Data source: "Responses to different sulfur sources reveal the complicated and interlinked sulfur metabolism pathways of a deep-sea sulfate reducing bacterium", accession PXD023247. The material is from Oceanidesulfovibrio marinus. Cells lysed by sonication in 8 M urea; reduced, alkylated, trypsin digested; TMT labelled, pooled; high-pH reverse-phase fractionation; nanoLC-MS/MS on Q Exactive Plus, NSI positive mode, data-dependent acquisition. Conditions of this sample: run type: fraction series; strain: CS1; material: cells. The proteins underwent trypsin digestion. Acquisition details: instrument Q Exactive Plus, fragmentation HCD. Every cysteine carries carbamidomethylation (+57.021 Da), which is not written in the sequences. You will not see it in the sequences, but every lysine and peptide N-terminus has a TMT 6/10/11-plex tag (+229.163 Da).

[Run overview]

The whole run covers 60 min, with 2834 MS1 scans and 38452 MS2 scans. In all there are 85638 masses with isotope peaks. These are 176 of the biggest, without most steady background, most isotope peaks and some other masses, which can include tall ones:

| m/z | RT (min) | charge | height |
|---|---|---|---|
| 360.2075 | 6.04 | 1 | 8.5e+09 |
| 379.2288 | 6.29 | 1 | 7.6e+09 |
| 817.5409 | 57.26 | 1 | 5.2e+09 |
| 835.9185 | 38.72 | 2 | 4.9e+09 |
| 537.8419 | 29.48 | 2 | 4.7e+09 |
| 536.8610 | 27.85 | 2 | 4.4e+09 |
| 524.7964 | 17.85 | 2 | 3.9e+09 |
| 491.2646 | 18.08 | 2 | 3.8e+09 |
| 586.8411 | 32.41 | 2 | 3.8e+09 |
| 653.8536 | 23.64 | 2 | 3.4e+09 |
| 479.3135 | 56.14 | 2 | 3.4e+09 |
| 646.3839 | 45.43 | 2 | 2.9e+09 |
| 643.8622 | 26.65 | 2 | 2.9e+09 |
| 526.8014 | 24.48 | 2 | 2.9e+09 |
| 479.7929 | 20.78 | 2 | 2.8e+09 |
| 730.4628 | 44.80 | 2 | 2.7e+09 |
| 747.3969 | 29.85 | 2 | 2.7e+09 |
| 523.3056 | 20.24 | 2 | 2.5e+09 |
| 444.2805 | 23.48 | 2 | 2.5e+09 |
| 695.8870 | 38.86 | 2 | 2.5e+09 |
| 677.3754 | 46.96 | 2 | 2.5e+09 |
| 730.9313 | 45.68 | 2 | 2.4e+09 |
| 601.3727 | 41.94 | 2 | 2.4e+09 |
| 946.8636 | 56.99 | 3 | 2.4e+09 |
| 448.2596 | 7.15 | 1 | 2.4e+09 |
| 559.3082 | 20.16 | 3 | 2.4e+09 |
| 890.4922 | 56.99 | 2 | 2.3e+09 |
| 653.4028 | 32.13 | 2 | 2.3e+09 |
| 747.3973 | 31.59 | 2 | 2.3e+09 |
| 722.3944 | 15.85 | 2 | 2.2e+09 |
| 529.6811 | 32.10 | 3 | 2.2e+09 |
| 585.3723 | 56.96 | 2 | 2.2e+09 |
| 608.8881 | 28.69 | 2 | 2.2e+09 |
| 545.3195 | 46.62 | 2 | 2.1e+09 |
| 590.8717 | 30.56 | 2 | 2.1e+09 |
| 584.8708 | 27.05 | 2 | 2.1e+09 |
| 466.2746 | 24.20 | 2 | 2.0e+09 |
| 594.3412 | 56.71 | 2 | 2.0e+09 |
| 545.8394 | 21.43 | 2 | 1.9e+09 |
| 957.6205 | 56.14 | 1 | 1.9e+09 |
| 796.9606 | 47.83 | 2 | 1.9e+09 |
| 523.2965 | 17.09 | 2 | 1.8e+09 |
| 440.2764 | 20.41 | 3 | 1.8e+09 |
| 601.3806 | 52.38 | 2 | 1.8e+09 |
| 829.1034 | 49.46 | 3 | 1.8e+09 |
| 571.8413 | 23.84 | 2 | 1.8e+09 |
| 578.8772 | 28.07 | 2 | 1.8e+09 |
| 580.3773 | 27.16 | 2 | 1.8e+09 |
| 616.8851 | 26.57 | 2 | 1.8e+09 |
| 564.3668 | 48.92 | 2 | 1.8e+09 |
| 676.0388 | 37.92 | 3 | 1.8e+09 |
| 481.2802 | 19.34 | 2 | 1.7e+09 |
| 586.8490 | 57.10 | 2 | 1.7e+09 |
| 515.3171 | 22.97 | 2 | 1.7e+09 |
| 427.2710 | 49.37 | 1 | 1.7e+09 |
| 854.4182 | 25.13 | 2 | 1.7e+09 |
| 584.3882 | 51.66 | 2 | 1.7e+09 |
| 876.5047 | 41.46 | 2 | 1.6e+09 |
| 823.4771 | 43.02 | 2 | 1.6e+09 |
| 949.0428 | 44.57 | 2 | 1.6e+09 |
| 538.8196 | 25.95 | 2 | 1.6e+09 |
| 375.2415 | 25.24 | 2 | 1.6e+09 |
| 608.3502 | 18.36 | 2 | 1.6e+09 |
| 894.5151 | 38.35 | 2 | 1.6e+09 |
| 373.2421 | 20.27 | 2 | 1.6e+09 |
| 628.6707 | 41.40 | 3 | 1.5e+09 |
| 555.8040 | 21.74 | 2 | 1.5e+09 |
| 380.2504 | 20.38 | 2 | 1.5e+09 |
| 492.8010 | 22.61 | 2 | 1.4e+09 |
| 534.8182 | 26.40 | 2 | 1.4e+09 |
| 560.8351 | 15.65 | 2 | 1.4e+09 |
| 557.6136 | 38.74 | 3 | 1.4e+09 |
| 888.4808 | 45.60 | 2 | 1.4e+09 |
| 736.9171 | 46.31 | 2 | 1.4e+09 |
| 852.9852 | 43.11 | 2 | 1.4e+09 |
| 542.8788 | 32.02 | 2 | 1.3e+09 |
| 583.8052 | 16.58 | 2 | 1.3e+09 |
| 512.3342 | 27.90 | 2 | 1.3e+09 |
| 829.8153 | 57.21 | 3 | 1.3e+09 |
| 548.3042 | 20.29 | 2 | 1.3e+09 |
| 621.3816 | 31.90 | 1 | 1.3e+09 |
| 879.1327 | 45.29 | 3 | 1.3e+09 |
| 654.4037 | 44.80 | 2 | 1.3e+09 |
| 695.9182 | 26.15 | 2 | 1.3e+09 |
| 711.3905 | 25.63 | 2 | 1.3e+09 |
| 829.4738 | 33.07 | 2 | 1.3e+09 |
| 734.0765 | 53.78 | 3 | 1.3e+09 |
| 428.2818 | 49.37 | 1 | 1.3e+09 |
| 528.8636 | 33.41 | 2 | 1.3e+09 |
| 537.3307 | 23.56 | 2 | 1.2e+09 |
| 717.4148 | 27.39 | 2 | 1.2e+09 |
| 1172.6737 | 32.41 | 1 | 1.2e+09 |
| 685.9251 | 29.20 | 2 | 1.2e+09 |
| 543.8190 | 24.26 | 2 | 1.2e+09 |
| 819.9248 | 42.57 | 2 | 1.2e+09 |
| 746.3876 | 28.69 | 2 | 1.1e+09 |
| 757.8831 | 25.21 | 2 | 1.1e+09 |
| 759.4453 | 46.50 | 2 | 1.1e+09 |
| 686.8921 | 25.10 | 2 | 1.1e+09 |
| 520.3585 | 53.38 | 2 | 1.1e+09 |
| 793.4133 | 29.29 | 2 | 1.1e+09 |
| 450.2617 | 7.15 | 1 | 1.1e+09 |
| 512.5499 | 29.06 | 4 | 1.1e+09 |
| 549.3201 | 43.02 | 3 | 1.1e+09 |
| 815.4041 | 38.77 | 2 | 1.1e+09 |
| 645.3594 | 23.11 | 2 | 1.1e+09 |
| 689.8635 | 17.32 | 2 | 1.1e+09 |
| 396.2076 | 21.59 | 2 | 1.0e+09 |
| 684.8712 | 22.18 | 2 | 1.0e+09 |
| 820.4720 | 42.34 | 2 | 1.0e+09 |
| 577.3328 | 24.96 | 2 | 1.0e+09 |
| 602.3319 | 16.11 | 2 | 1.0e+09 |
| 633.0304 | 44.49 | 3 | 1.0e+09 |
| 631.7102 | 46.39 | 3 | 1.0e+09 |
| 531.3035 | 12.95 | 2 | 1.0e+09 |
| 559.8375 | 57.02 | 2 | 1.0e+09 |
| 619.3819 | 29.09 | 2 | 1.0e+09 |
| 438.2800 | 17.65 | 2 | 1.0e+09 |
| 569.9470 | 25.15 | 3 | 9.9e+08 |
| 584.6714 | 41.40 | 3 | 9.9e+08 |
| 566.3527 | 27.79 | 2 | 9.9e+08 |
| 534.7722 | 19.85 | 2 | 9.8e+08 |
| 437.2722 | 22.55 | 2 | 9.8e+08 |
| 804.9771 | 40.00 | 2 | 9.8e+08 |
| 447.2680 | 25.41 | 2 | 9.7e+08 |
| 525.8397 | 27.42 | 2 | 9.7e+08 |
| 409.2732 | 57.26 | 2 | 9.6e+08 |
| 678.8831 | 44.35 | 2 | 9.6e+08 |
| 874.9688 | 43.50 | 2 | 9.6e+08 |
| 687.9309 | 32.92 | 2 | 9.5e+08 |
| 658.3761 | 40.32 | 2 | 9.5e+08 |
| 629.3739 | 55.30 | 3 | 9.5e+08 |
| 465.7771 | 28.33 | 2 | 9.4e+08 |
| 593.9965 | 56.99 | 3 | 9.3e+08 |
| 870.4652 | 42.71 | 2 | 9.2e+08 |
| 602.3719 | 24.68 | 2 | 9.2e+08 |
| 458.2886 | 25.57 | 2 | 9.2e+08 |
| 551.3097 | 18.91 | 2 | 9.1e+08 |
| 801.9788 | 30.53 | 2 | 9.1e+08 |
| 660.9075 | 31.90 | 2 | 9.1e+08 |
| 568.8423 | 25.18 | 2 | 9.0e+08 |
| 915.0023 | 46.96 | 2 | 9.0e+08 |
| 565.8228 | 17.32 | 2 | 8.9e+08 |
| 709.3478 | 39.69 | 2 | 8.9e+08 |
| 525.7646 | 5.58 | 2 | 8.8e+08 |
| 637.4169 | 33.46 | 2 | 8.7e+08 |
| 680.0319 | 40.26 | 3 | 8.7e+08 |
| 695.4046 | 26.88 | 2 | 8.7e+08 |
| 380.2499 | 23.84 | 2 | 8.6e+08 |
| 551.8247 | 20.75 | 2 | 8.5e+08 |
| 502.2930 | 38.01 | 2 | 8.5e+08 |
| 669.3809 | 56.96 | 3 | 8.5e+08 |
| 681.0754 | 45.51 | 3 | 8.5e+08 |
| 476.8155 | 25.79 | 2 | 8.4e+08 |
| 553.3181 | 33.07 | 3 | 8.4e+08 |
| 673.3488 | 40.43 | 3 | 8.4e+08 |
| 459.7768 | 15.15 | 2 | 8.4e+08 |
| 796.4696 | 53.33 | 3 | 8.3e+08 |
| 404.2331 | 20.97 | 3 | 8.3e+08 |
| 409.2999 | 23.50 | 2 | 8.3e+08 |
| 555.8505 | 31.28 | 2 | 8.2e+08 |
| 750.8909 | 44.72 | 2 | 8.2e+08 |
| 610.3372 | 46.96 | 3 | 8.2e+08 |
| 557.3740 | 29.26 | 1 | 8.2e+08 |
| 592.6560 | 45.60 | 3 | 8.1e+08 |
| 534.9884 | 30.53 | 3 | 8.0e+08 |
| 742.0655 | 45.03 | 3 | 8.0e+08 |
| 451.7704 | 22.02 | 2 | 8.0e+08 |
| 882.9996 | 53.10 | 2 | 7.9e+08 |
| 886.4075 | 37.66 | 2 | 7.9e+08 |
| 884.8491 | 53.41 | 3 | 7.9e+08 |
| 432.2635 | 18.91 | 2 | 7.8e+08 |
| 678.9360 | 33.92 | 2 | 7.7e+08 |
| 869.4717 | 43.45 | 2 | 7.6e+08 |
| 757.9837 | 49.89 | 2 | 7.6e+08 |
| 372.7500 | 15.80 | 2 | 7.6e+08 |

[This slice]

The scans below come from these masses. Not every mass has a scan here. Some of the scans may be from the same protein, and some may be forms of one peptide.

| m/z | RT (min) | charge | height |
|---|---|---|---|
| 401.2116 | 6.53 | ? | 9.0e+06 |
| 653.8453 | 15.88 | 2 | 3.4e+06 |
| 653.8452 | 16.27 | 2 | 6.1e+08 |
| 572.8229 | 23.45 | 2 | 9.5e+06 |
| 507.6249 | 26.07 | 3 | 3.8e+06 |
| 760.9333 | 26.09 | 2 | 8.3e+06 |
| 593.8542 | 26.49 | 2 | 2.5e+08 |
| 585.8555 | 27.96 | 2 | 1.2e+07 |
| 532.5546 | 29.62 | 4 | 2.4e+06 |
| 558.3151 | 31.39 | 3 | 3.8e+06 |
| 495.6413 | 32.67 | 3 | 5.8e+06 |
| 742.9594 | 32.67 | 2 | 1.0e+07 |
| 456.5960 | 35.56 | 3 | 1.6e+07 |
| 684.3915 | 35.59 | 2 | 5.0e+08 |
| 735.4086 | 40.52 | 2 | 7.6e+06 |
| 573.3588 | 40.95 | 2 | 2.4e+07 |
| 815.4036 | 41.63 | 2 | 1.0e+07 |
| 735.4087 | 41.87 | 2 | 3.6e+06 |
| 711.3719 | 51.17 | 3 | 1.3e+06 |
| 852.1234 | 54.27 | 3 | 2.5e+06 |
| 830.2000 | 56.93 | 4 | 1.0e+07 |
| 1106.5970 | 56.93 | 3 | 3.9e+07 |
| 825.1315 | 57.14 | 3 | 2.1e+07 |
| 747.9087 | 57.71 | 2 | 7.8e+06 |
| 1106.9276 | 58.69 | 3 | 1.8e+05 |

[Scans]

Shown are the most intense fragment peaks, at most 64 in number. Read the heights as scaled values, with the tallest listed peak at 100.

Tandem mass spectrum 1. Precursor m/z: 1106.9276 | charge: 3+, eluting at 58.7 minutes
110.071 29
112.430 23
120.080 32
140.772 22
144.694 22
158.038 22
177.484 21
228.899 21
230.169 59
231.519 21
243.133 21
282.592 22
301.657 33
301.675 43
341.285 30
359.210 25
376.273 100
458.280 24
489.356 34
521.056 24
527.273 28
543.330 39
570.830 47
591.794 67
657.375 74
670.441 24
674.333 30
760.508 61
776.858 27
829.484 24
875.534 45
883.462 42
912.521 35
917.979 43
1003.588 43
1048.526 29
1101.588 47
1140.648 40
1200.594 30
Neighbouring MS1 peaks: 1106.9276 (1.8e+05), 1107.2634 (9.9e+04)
Ions assigned:
y1+ +K 376.273
y2+ +L 489.356
y5+ +GTI 760.508
y6+ +D 875.534
y7+ +Q 1003.588
y8+ +H 1140.648
y8++ 570.830
y14++ 912.521
b1+ +E 359.210
b3+ +LA 543.330
b4+ +N 657.375
b6+ +PE 883.462
b9+ +STE 1200.594
LE internal 243.133
immonium H 110.071
immonium F 120.080
whole tag 230.169
Candidates, best first: {"ELANPESTEFFLNLLETHQDGTILK picked at isotope +1": "98%"}

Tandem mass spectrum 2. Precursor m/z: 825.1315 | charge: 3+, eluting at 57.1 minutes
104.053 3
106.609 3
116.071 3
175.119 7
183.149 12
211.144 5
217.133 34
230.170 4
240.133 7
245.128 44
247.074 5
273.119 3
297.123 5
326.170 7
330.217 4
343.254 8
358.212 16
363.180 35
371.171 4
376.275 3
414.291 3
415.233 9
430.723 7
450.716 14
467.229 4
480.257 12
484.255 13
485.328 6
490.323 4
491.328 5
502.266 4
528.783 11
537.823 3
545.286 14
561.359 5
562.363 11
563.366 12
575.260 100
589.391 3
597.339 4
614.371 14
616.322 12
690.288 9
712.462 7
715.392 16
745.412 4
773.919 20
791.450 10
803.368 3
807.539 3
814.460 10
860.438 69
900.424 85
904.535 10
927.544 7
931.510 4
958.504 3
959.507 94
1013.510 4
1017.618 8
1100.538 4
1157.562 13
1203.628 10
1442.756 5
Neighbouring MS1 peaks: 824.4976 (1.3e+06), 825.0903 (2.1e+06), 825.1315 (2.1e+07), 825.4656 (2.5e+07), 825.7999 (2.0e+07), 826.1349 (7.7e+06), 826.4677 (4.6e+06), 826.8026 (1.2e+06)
Ions assigned:
y1+ +R 175.119
y4+ +PLC 545.286
y5+ +A 616.322
y6+ +V 715.392
y7+ +V 814.460
y8+ +L 927.544
b1+ +I 343.254
b2+ +F 490.323
b3+ +V 589.391
b5+ +SD 791.450
b6+ +I 904.535
b7+ +L 1017.618
whole tag 230.170
Candidates, best first: {"IFVSDILGETGNALVVAPLCR": "90%"}

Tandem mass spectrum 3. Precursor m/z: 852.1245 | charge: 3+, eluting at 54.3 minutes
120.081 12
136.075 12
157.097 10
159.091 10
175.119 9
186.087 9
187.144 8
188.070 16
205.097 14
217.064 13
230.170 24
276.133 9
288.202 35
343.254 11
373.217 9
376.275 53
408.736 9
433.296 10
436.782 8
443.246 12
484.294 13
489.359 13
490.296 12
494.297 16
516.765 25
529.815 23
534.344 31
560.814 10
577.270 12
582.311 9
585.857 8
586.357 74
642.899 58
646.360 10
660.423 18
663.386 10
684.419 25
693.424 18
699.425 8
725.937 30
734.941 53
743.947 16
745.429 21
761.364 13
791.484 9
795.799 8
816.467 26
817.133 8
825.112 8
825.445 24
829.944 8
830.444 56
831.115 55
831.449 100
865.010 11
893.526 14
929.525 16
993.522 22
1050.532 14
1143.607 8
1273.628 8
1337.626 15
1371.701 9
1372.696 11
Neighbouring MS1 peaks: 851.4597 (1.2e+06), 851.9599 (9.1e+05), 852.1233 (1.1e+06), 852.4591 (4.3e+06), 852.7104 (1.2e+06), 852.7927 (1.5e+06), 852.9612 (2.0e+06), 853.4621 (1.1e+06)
Ions assigned:
y1+ +K 376.275
y2+ +I 489.359
y4+ +GN 660.423
y7+ +GEM(ox) 993.522
b4+ 646.360
b5+ +V 745.429
b6+ +A 816.467
b8+ +SM(ox) 1050.532
y7-CH4SO+ 929.525
whole tag 230.170
Candidates, best first: {"STDLVASM(ox)IVDALGEM(ox)GNIK": "90%"}

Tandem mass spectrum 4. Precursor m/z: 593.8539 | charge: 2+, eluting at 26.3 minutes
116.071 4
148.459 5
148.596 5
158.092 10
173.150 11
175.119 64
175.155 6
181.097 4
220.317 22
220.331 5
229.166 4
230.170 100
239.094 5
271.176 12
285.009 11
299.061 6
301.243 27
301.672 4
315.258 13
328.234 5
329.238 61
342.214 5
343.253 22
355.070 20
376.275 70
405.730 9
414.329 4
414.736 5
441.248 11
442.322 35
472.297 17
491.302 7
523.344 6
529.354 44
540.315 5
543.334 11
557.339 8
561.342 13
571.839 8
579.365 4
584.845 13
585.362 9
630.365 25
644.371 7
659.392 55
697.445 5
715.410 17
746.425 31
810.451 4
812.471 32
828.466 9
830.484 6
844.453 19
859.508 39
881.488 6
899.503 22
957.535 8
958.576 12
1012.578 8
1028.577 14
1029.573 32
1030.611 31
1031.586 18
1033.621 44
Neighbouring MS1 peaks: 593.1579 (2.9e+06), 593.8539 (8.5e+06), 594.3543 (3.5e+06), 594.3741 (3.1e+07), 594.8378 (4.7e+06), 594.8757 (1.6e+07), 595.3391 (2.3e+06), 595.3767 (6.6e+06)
Ions assigned:
y1+ +R 175.119
y5+ 557.339
y6+ +S 644.371
y7+ +A 715.410
y8+ +E 844.453
b1+ +L 343.253
b2+ +E 472.297
b3+ +A 543.334
b4+ +S 630.365
b6+ +PT 828.466
b7+ +A 899.503
b8+ +L 1012.578
y1-NH3+ 158.092
y2-NH3+ 271.176
y3-NH3+ 342.214
y5-NH3+ 540.315
b6-H2O+ 810.451
b7-H2O+ 881.488
a1+ 315.258
p-H2O++ 584.845
whole tag 230.170
Candidates, best first: {"LEASPTALR": "99%"}

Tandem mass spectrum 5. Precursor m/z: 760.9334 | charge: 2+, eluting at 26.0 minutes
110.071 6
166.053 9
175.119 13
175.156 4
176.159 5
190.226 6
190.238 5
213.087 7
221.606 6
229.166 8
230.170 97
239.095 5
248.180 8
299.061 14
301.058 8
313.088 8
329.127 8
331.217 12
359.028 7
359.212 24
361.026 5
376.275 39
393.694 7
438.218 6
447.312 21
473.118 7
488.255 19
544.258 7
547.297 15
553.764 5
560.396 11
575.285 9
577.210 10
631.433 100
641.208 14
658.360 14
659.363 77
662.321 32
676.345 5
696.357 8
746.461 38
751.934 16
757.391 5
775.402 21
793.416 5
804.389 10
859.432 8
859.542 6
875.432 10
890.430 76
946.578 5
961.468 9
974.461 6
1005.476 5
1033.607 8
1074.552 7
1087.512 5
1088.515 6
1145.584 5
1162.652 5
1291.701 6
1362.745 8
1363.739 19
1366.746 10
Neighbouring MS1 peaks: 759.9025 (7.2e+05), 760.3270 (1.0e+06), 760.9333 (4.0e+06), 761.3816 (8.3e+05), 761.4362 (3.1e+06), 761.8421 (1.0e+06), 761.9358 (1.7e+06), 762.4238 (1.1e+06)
Ions assigned:
y1+ +K 376.275
y2+ +A 447.312
y3+ +L 560.396
y4+ +A 631.433
y5+ +N(deam) 746.461
y6+ +I 859.542
y7+ +S 946.578
y8+ +S 1033.607
y9+ +E 1162.652
b1+ +E 359.212
b2+ +E 488.255
b3+ +S 575.285
b4+ +S 662.321
b5+ +I 775.402
b6+ +N(deam) 890.430
b7+ +A 961.468
b8+ +L 1074.552
b9+ +A 1145.584
b5-H2O+ 757.391
a1+ 331.217
a3+ 547.297
whole tag 230.170
Candidates, best first: {"EESSIN(deam)ALAK": "99%"}

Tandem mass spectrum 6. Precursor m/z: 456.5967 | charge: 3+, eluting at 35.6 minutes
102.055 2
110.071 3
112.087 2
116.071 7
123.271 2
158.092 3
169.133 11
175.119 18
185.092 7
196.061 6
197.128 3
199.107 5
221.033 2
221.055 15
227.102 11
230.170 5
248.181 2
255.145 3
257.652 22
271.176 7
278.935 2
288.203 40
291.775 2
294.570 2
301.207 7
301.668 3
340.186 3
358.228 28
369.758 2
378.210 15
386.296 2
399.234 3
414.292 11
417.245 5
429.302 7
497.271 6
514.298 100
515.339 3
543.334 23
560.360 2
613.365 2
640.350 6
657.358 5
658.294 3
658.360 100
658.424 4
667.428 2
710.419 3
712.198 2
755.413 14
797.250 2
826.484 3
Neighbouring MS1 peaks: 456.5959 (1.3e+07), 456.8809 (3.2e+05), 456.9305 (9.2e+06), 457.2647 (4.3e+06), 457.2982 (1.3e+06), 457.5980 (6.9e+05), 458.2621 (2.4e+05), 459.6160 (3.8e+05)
Ions assigned:
y1+ +R 175.119
y2+ +I 288.203
y3+ +E 417.245
y4+ +P 514.298
y4++ 257.652
y5+ +V 613.365
y6+ +P 710.419
b1+ +A 301.207
b2+ +L 414.292
b3+ +E 543.334
b4+ +D 658.360
b5+ +P 755.413
y1-NH3+ 158.092
y2-NH3+ 271.176
y3-H2O+ 399.234
y4-NH3+ 497.271
b4-H2O+ 640.350
a2+ 386.296
a3+ 515.339
PV-CO internal 169.133
PV internal 197.128
PE-CO internal 199.107
PE internal 227.102
PEI internal 340.186
immonium E 102.055
immonium R-NH3 112.087
whole tag 230.170
Candidates, best first: {"ALEDPVPEIR": "99%"}

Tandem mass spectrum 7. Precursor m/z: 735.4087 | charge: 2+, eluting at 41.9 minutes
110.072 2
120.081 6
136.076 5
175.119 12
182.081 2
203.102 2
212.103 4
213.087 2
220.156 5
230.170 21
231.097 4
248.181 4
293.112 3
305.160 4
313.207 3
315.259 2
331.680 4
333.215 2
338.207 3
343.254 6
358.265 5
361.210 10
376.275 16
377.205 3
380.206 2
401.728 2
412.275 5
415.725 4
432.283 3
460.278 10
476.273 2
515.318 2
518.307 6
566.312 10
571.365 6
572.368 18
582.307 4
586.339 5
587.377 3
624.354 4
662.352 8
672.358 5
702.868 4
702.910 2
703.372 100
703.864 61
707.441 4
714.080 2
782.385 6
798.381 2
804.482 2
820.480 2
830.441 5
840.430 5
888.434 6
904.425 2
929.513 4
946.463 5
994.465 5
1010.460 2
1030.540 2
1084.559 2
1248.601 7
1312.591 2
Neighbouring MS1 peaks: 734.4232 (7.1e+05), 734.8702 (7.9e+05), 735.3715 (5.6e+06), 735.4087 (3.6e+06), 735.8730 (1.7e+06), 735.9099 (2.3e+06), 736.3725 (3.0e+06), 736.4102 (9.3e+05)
Ions assigned:
y1+ +K 376.275
b1+ +L 343.254
b3+ +QD 586.339
y1-H2O+ 358.265
y5-CH4SO+ 820.480
b7-CH4SO+ 1030.540
a1+ 315.259
immonium F 120.081
whole tag 230.170
Candidates, best first: {"LQDVFM(ox)DK": "90%"}

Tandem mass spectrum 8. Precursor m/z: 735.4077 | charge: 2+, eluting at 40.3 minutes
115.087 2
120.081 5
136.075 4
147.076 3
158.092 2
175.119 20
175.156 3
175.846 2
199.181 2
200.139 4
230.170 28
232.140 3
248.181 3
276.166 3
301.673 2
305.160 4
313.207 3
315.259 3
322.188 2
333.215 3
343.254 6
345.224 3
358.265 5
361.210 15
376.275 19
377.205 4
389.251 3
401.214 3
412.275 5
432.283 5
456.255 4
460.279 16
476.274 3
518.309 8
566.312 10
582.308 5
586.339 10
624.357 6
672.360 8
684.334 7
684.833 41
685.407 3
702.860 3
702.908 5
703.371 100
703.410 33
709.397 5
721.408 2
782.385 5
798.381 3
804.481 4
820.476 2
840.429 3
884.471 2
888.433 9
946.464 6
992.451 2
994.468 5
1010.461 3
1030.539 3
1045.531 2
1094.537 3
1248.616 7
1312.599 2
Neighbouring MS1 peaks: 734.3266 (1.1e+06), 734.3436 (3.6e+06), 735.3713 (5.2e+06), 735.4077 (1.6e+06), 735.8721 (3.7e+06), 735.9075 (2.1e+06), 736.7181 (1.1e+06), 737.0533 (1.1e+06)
The same precursor as scan 7, but 2 min earlier. Recurring here: that scan's b1+, b3+ and y1+.
Ions assigned:
y1+ +K 376.275
y5+ 884.471
b1+ +L 343.254
b3+ +QD 586.339
b4+ +V 685.407
b7+ +FM(ox)D 1094.537
y1-H2O+ 358.265
y4-CH4SO+ 721.408
y5-CH4SO+ 820.476
b7-CH4SO+ 1030.539
a1+ 315.259
p-CH4SO++ 703.410
immonium F 120.081
whole tag 230.170
Candidates, best first: {"LQDVFM(ox)DK": "90%"}

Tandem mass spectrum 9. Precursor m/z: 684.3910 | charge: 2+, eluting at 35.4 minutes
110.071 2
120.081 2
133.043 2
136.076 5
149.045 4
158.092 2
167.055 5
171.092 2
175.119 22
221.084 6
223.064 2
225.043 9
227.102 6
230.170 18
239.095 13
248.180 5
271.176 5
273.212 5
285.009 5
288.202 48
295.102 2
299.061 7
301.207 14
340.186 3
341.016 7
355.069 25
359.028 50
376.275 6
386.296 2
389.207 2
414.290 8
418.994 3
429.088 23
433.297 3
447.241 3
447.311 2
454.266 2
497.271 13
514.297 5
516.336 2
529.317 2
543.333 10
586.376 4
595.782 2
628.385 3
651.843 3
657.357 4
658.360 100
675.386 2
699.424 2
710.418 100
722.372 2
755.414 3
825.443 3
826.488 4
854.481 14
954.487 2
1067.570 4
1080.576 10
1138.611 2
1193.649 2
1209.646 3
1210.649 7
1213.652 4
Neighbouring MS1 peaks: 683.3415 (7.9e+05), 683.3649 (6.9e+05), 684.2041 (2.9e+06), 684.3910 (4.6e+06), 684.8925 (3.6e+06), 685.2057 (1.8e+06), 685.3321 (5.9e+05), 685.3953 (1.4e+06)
Same neutral mass as scan 6, in a different charge state and at about the same time. The peaks in common include scan 6's b2+, b3+, b4+, b5+, y1+, y2+, y4+ and y6+.
Ions assigned:
y1+ +R 175.119
y2+ +I 288.202
y4+ +PE 514.297
y6+ +PV 710.418
y7+ +D 825.443
y8+ +E 954.487
y9+ +L 1067.570
b1+ +A 301.207
b2+ +L 414.290
b3+ +E 543.333
b4+ +D 658.360
b5+ +P 755.414
b6+ +V 854.481
b8+ +PE 1080.576
b9+ +I 1193.649
y1-NH3+ 158.092
y2-NH3+ 271.176
y4-NH3+ 497.271
a1+ 273.212
a2+ 386.296
a6+ 826.488
p-H2O++ 675.386
PE internal 227.102
PEI internal 340.186
whole tag 230.170
Candidates, best first: {"ALEDPVPEIR": "99%"}

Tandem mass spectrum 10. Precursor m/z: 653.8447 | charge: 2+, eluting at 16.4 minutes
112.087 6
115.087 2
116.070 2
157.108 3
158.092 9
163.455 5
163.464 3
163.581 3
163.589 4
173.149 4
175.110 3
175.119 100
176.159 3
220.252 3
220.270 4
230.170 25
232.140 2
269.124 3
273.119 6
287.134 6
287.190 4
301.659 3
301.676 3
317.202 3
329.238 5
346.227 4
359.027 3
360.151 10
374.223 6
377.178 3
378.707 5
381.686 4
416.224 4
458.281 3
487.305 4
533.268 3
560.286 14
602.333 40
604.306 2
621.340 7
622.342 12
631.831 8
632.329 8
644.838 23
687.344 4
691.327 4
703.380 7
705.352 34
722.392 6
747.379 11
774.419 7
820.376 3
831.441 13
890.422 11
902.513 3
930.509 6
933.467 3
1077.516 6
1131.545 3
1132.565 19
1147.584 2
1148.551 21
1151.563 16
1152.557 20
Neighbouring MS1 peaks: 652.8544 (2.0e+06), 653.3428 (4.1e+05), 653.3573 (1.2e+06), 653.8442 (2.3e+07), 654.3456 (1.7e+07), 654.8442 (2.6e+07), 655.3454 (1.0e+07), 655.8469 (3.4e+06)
Ions assigned:
y1+ +R 175.119
y3+ +SD 377.178
y5+ +GV 533.268
y6+ +A 604.306
y7+ +T 705.352
y8+ +D 820.376
y9+ +L 933.467
b1+ +G 287.190
b2+ +S 374.223
b3+ +L 487.305
b4+ +D 602.333
b5+ +T 703.380
b6+ +A 774.419
b7+ +G 831.441
b8+ +V 930.509
b10+ +SD 1132.565
y1-H2O+ 157.108
y1-NH3+ 158.092
y2-NH3+ 273.119
y3-NH3+ 360.151
y7-H2O+ 687.344
a2+ 346.227
a8+ 902.513
p-H2O++ 644.838
immonium R-NH3 112.087
whole tag 230.170
Candidates, best first: {"GSLDTAGVSDR": "99%"}

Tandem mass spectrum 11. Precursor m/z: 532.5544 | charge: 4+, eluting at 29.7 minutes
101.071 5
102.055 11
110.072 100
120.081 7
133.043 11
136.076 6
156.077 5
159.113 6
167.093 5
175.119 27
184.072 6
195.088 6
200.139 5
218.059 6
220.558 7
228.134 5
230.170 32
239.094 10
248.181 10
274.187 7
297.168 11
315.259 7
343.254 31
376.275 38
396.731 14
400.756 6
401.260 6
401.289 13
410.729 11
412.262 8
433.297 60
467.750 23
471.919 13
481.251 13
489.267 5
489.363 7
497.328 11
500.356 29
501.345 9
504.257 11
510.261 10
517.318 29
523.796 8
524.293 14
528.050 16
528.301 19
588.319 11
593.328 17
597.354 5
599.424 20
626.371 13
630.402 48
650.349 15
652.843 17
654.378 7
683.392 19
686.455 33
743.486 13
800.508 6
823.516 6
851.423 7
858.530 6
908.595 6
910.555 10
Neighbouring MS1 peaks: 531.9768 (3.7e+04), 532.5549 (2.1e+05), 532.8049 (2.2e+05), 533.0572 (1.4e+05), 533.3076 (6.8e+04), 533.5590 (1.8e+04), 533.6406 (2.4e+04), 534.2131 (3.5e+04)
Ions assigned:
y1+ +R 175.119
y3+ +LI 401.289
y4+ +V 500.356
y5+ +V 599.424
y6+ +S 686.455
y7+ +H 823.516
y7++ 412.262
y10++ +LQE 597.354
y11++ +N 654.378
b1+ +I 343.254
b3+ +PG 497.328
b4+ +E 626.371
b5+ +G 683.392
b6++ +H 410.729
b7++ +N 467.750
b8++ +L 524.293
b9++ +Q 588.319
b10++ +E 652.843
b11+++ +H 481.251
b12+++ +S 510.261
a1+ 315.259
p-H2O++++ 528.050
p-NH3++++ 528.301
GH-CO internal 167.093
GH internal 195.088
NL-CO internal 200.139
NL internal 228.134
immonium Q 101.071
immonium E 102.055
immonium H 110.072
whole tag 230.170
Candidates, best first: {"IPGEGHNLQEHSVVLIR": "99%"}

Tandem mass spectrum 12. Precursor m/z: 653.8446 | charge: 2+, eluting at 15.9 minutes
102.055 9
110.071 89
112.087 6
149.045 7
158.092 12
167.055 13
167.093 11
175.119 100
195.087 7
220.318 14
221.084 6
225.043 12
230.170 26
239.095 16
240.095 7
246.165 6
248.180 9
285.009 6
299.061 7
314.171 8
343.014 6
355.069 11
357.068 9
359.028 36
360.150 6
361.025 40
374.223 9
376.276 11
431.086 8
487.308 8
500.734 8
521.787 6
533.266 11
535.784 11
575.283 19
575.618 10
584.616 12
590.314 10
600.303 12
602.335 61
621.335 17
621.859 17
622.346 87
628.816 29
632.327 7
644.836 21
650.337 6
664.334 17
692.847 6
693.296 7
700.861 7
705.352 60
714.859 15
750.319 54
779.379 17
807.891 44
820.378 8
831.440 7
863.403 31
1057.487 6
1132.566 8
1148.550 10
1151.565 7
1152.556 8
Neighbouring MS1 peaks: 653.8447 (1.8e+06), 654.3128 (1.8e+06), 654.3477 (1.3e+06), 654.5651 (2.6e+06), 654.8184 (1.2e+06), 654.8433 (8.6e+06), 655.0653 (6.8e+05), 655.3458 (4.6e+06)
The same precursor as scan 10. Shared peaks include that scan's b3+, b4+, b7+, b10+, y1+, y5+, y7+ and y8+.
Ions assigned:
y1+ +R 175.119
y5+ 533.266
y7+ +TA 705.352
y8+ +D 820.378
b2+ +GS 374.223
b3+ +L 487.308
b4+ +D 602.335
b7+ +TAG 831.440
b10+ +VSD 1132.566
y1-NH3+ 158.092
y3-NH3+ 360.150
p-H2O++ 644.836
immonium R-NH3 112.087
whole tag 230.170
Candidates, best first: {"GSLDTAGVSDR": "99%"}
Further peaks fit a co-eluting peptide: RPGEALGCEGATEGHLGCGTAER, charge 4, m/z 654.31; its peaks: y6+ 693.296, y7+ 750.319, y8+ 863.403, y10+ 1057.487

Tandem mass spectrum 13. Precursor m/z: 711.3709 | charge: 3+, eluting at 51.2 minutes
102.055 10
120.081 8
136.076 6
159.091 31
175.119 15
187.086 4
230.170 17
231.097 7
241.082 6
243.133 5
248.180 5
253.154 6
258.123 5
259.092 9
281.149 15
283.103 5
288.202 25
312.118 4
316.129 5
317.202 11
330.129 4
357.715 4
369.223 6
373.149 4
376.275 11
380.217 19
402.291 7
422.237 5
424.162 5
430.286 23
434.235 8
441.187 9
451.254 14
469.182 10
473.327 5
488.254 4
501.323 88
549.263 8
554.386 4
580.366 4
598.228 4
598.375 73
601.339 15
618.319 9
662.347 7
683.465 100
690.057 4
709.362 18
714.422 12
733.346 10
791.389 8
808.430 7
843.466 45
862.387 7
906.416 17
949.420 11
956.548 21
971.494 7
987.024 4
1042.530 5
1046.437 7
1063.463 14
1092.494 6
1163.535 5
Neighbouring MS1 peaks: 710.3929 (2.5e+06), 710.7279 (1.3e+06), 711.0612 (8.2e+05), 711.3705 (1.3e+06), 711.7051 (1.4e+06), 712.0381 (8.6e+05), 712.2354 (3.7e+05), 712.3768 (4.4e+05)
Ions assigned:
y1+ +R 175.119
y2+ +I 288.202
y5+ +SQD 618.319
y6+ +D 733.346
y7+ +E 862.387
y8+ +S 949.420
y9+ +N 1063.463
b2+ +EE 488.254
b3+ +I 601.339
b4+ +L 714.422
b5+ +E 843.466
b6+ +L 956.548
y9-NH3+ 1046.437
immonium E 102.055
whole tag 230.170
Candidates, best first: {"EEILELLNSEDSQDIR": "99%"}

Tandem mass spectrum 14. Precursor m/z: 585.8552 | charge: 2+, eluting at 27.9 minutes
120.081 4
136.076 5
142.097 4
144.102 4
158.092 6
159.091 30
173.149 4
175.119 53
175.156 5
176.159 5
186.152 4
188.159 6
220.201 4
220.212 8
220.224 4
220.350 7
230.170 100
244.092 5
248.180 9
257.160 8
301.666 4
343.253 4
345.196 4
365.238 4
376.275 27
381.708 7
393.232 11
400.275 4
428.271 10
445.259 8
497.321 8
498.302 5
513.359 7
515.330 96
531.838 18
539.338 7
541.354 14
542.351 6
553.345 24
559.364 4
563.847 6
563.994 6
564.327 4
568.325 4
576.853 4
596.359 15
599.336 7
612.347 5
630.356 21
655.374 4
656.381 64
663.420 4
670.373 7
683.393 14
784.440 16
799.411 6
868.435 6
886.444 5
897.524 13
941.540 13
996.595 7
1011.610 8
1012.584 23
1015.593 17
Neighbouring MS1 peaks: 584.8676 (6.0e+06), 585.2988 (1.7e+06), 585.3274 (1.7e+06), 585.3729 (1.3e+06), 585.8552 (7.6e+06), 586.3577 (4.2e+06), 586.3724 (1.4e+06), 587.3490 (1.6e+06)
Ions assigned:
y1+ +R 175.119
y4+ +QLV 515.330
y5+ +N(deam) 630.356
b2+ +PT 428.271
b3+ +I 541.354
b4+ +N(deam) 656.381
b5+ +Q 784.440
b6+ +L 897.524
b7+ +V 996.595
y1-NH3+ 158.092
y2-NH3+ 257.160
y4-H2O+ 497.321
y4-NH3+ 498.302
a2+ 400.275
a3+ 513.359
p-H2O++ 576.853
whole tag 230.170
Candidates, best first: {"PTIN(deam)QLVR": "99%"}

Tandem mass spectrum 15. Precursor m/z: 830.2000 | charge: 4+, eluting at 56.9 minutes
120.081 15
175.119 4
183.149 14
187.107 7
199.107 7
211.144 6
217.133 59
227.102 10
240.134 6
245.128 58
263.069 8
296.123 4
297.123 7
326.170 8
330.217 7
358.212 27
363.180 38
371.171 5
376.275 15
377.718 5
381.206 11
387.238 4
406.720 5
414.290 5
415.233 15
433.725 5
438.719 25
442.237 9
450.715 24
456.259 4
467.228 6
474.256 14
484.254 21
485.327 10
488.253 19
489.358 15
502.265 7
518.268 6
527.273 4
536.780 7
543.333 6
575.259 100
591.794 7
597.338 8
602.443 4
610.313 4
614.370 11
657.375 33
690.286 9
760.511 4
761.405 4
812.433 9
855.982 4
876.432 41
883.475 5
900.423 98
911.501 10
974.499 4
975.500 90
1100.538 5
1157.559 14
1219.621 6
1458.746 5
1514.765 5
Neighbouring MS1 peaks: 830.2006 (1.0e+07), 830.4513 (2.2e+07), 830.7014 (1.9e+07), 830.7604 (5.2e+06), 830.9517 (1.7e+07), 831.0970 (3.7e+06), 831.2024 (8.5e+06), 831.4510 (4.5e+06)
Ions assigned:
y1+ +K 376.275
y2+ +L 489.358
y3+ +I 602.443
y5+ +GT 760.511
y13++ 855.982
y19+++ 812.433
b3+ +ELA 543.333
b4+ +N 657.375
b6+ +PE 883.475
immonium F 120.081
Candidates, best first: {"ELANPESTEFFLNLLETHQDGTILK": "90%"}
Further peaks fit a co-eluting peptide: LAAEM(ox)DVPFLGSIPIDPDMGR, charge 3, m/z 830.43; its peaks: y1+ 175.119, y3+ 363.180, b2+ 414.290, b3+ 485.327, y5+ 575.259, b4+ 614.370, y6+ 690.286, b5+ 761.405, b6+ 876.432, y8+ 900.423, b7+ 975.500, y10+ 1100.538, y11+ 1157.559, b9+ 1219.621, y14+ 1514.765

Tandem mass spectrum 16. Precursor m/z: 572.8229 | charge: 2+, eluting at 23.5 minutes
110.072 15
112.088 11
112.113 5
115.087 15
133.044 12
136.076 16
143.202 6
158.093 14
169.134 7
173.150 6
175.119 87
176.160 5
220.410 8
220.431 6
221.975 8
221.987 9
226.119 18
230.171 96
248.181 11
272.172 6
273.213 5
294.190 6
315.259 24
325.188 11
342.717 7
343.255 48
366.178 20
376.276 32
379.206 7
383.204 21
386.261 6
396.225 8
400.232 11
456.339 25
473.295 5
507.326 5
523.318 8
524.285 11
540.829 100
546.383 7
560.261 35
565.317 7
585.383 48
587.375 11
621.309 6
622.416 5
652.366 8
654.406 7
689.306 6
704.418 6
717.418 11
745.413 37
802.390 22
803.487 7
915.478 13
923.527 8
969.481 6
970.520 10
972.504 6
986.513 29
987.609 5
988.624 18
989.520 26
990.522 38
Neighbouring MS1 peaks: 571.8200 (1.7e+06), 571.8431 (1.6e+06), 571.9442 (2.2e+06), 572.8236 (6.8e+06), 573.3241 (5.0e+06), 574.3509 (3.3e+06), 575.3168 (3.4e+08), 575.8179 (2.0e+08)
Ions assigned:
y1+ +R 175.119
y3+ +PQ 400.232
y4+ +C 560.261
y5+ +E 689.306
y6+ +L 802.390
b1+ +L 343.255
b2+ +L 456.339
b3+ +E 585.383
b4+ +C 745.413
b6+ +PQ 970.520
y1-NH3+ 158.093
y3-NH3+ 383.204
a1+ 315.259
a4+ 717.418
immonium R-NH3 112.088
immonium C(cam) 133.044
whole tag 230.171
Candidates, best first: {"LLECPQR": "95%"}

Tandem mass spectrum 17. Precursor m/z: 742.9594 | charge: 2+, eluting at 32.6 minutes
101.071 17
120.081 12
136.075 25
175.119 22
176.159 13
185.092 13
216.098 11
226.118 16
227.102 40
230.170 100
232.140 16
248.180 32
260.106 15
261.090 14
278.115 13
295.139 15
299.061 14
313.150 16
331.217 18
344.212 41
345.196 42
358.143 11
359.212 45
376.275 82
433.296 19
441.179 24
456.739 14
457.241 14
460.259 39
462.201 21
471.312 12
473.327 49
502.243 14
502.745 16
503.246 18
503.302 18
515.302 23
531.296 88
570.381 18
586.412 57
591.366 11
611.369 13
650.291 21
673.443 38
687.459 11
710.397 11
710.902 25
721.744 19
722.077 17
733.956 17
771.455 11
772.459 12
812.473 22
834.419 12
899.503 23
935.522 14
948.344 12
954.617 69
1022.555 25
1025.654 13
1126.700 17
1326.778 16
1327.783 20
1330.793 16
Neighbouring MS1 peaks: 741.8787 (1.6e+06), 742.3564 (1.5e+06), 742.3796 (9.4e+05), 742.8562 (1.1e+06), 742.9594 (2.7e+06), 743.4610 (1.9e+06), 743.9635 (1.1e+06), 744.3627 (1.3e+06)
Ions assigned:
y1+ +K 376.275
y3+ +PI 586.412
y4+ +S 673.443
y7+ +PIA 954.617
y8+ +A 1025.654
y9+ +T 1126.700
b1+ +E 359.212
b2+ +T 460.259
b3+ +A 531.296
b6+ +PIA 812.473
b7+ +S 899.503
a1+ 331.217
a3+ 503.302
p-H2O++ 733.956
whole tag 230.170
Candidates, best first: {"ETAPIASPIK": "99%"}

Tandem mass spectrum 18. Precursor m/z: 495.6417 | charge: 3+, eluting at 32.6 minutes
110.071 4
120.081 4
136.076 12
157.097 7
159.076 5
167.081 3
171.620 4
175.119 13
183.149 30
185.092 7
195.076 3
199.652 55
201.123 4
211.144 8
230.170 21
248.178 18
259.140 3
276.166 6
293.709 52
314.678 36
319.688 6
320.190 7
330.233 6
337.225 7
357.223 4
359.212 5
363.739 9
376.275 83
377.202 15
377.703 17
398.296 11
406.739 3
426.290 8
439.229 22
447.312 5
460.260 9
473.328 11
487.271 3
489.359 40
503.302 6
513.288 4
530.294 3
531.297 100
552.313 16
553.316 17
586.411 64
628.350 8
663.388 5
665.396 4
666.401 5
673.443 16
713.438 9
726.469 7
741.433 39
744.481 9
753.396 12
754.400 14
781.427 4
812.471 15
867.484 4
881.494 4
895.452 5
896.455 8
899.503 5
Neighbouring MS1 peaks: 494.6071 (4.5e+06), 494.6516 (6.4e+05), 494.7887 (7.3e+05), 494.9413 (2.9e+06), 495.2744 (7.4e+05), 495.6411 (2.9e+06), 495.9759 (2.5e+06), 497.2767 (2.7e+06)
Same neutral mass as scan 17, in a different charge state and at about the same time. Shared peaks include scan 17's b1+, b2+, b3+, b6+, b7+, y1+, y3+ and y4+.
Ions assigned:
y1+ +K 376.275
y2+ +I 489.359
y3+ +P 586.411
y3++ 293.709
y4+ +S 673.443
y4++ 337.225
y5+ +A 744.481
b1+ +E 359.212
b2+ +T 460.260
b3+ +A 531.297
b4+ +P 628.350
b5+ +I 741.433
b6+ +A 812.471
b7+ +S 899.503
y5-H2O+ 726.469
y5-H2O++ 363.739
b3-H2O+ 513.288
b7-H2O+ 881.494
a3+ 503.302
a5+ 713.438
SP-CO internal 157.097
AS internal 159.076
SP-H2O internal 167.081
PI-CO internal 183.149
SP internal 185.092
PI internal 211.144
whole tag 230.170
Candidates, best first: {"ETAPIASPIK": "99%"}

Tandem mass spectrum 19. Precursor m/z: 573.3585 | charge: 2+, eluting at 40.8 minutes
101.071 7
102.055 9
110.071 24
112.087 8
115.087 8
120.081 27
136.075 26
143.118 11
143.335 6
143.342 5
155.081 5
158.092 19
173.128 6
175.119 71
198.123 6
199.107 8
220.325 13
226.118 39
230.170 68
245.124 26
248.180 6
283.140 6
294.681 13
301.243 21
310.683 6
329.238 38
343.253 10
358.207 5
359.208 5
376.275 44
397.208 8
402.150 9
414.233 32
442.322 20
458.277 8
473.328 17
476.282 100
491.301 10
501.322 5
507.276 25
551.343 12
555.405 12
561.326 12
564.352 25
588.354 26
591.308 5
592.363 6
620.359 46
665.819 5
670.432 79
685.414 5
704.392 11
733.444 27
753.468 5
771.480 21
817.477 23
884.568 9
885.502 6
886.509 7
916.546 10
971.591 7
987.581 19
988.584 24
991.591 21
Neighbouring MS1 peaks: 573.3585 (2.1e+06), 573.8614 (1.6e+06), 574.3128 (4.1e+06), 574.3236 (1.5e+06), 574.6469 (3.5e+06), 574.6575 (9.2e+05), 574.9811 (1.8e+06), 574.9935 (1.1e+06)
Ions assigned:
y1+ +R 175.119
y4+ +TLS 476.282
y5+ +D 591.308
y6+ +L 704.392
y7+ +L 817.477
b1+ +V 329.238
b2+ +L 442.322
b3+ +L 555.405
b4+ +D 670.432
b5+ +T 771.480
b6+ +L 884.568
b7+ +S 971.591
y1-NH3+ 158.092
y2-NH3+ 245.124
y3-NH3+ 358.207
b5-H2O+ 753.468
a1+ 301.243
p-H2O++ 564.352
immonium R-NH3 112.087
whole tag 230.170
Candidates, best first: {"VLLDTLSR": "99%"}

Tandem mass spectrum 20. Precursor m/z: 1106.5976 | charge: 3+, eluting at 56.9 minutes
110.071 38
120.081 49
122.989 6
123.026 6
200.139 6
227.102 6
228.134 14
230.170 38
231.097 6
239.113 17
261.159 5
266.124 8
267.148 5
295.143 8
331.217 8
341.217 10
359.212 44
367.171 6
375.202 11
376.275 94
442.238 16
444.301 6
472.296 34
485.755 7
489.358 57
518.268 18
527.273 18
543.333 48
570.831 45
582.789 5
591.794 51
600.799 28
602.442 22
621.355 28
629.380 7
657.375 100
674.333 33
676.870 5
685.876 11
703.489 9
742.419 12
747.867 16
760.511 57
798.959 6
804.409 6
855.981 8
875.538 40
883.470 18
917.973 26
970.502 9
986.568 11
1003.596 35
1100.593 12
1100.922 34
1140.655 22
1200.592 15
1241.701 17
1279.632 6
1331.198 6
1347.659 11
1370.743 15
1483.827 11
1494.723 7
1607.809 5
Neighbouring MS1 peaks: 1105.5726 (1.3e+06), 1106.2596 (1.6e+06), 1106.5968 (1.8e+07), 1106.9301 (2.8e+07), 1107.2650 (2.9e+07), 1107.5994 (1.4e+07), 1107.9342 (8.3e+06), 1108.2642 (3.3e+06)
Same neutral mass as scan 15, at another charge and at about the same time. Shared peaks include that scan's b3+, b4+, b6+, y1+, y2+, y3+, y5+ and y13++.
Ions assigned:
y1+ +K 376.275
y2+ +L 489.358
y3+ +I 602.442
y4+ +T 703.489
y5+ +G 760.511
y6+ +D 875.538
y7+ +Q 1003.596
y8+ +H 1140.655
y8++ 570.831
y9+ +T 1241.701
y9++ 621.355
y10+ +E 1370.743
y10++ 685.876
y11+ +L 1483.827
y11++ 742.419
y12++ +L 798.959
y13++ +N 855.981
y21++ 1331.198
b1+ +E 359.212
b2+ +L 472.296
b3+ +A 543.333
b4+ +N 657.375
b6+ +PE 883.470
b7+ +S 970.502
b9+ +TE 1200.592
b10+ +F 1347.659
b11+ +F 1494.723
b12+ +L 1607.809
b20++ 1279.632
y7-NH3+ 986.568
y10-H2O++ 676.870
a1+ 331.217
a2+ 444.301
a4+ 629.380
p-H2O+++ 1100.593
p-NH3+++ 1100.922
LN-CO internal 200.139
PE internal 227.102
LN internal 228.134
TE internal 231.097
TH internal 239.113
FL internal 261.159
HQ internal 266.124
FF-CO internal 267.148
FF internal 295.143
LNL internal 341.217
THQ internal 367.171
FLN internal 375.202
immonium H 110.071
immonium F 120.081
whole tag 230.170
Candidates, best first: {"ELANPESTEFFLNLLETHQDGTILK": "99%"}

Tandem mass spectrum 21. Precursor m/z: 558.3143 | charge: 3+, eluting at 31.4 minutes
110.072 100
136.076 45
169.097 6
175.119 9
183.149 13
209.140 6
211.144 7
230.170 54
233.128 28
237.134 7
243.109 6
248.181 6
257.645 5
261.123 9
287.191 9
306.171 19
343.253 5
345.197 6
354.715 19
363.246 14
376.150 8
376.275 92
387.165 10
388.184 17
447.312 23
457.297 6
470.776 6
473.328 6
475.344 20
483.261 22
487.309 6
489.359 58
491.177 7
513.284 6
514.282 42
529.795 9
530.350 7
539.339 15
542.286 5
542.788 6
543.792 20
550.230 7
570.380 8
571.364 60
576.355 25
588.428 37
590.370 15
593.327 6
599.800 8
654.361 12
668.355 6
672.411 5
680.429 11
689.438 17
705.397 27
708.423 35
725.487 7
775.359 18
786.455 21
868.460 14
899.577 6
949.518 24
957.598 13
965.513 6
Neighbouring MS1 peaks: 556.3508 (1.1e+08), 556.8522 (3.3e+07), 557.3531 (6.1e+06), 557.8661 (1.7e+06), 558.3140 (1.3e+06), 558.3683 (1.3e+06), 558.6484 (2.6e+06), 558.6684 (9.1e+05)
Ions assigned:
y1+ +K 376.275
y2+ +V 475.344
y3+ +D 590.370
y4+ +D 705.397
y5+ +Y 868.460
y6+ +P 965.513
y6++ 483.261
b1+ +L 343.253
b3+ +LD 571.364
b4+ +H 708.423
b4++ 354.715
b7++ +PYD 542.286
b8++ +D 599.800
y7-H2O++ 542.788
a4+ 680.429
PY-CO internal 233.128
PY internal 261.123
PYD internal 376.150
PYDD internal 491.177
immonium H 110.072
immonium Y 136.076
whole tag 230.170
Candidates, best first: {"LLDHPYDDVK": "99%"}

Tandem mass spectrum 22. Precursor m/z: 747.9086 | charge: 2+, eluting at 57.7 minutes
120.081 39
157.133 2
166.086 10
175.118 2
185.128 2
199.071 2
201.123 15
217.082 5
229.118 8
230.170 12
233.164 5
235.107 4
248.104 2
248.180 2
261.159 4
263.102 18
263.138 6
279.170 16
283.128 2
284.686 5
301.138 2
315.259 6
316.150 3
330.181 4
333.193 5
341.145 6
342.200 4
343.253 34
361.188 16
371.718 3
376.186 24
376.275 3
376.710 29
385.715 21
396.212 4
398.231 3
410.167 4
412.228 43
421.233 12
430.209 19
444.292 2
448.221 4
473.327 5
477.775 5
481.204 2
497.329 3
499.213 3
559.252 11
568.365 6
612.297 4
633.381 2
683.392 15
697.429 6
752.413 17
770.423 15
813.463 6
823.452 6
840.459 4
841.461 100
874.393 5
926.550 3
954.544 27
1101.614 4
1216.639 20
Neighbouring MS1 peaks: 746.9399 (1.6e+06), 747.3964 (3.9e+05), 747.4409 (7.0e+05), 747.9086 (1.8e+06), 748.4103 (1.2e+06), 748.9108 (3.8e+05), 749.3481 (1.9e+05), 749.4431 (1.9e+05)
Ions assigned:
y1+ +F 166.086
y2+ +L 279.170
b1+ +L 343.253
b3+ +PG 497.329
b4+ +A 568.365
b5+ +D 683.392
b6+ +S 770.423
b7+ +A 841.461
b8+ +I 954.544
b9+ +F 1101.614
b10+ +D 1216.639
y2-H2O+ 261.159
y3-H2O+ 376.186
b6-H2O+ 752.413
b7-H2O+ 823.452
a1+ 315.259
a7+ 813.463
a8+ 926.550
AI-CO internal 157.133
AI internal 185.128
DL-CO internal 201.123
DL internal 229.118
FD-CO internal 235.107
FD internal 263.102
PGAD internal 341.145
PGADSA internal 499.213
immonium F 120.081
whole tag 230.170
Candidates, best first: {"LPGADSAIFDLF": "99%"}

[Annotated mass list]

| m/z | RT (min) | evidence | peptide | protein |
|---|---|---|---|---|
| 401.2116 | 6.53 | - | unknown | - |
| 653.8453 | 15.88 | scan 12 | GSLDTAGVSDR | rpsL |
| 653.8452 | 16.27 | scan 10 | GSLDTAGVSDR | rpsL |
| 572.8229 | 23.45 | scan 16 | LLECPQR | rpsL |
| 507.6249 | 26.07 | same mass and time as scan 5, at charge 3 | EESSIN(deam)ALAK | HEAT repeat domain-containing protein (A0A6P1ZFV3) |
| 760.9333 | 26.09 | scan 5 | EESSIN(deam)ALAK | HEAT repeat domain-containing protein (A0A6P1ZFV3) |
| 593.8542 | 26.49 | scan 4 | LEASPTALR | HEAT repeat domain-containing protein (A0A6P1ZFV3) |
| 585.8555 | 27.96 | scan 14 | PTIN(deam)QLVR | rpsL |
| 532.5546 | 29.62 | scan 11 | IPGEGHNLQEHSVVLIR | rpsL |
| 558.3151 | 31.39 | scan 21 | LLDHPYDDVK | HEAT repeat domain-containing protein (A0A6P1ZFV3) |
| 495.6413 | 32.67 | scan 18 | ETAPIASPIK | GAK system CofD-like protein (A0ABX6ND84) |
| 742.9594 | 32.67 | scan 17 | ETAPIASPIK | GAK system CofD-like protein (A0ABX6ND84) |
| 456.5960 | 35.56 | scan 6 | ALEDPVPEIR | HEAT repeat domain-containing protein (A0A6P1ZFV3) |
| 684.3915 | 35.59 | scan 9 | ALEDPVPEIR | HEAT repeat domain-containing protein (A0A6P1ZFV3) |
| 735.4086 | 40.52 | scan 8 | LQDVFM(ox)DK | HEAT repeat domain-containing protein (A0A6P1ZFV3) |
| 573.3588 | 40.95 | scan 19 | VLLDTLSR | GAK system CofD-like protein (A0ABX6ND84) |
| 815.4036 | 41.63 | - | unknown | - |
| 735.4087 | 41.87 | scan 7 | LQDVFM(ox)DK | HEAT repeat domain-containing protein (A0A6P1ZFV3) |
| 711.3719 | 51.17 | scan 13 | EEILELLNSEDSQDIR | HEAT repeat domain-containing protein (A0A6P1ZFV3) |
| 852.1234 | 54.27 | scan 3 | STDLVASM(ox)IVDALGEM(ox)GNIK | HEAT repeat domain-containing protein (A0A6P1ZFV3) |
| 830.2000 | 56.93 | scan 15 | ELANPESTEFFLNLLETHQDGTILK | HEAT repeat domain-containing protein (A0A6P1ZFV3) |
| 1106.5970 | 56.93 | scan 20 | ELANPESTEFFLNLLETHQDGTILK | HEAT repeat domain-containing protein (A0A6P1ZFV3) |
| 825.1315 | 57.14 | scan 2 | IFVSDILGETGNALVVAPLCR | HEAT repeat domain-containing protein (A0A6P1ZFV3) |
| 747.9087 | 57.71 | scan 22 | LPGADSAIFDLF | GAK system CofD-like protein (A0ABX6ND84) |
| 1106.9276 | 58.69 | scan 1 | ELANPESTEFFLNLLETHQDGTILK picked at isotope +1 | HEAT repeat domain-containing protein (A0A6P1ZFV3) |

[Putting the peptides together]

- Scans 1, 2, 3, 4, 5, 6, 7, 8, 9, 13, 15, 20 and 21: 9 peptides of HEAT repeat domain-containing protein (DQK91_12870, A0A6P1ZFV3). These scans cover residues 5-20, 112-132, 185-194, 199-218, 227-235, 360-367, 381-405, 427-436 and 489-498 of its 639 residues.
- Scans 10, 11, 12, 14 and 16: 4 peptides of Small ribosomal subunit protein uS12 (rpsL, A0A6P1ZIK1). These scans cover residues 2-9, 24-30, 67-83 and 100-110 of its 123 residues.
- Scans 17, 18, 19 and 22: 3 peptides of GAK system CofD-like protein (E8L03_06205, A0ABX6ND84). These scans cover residues 94-105, 229-238 and 327-334 of its 401 residues.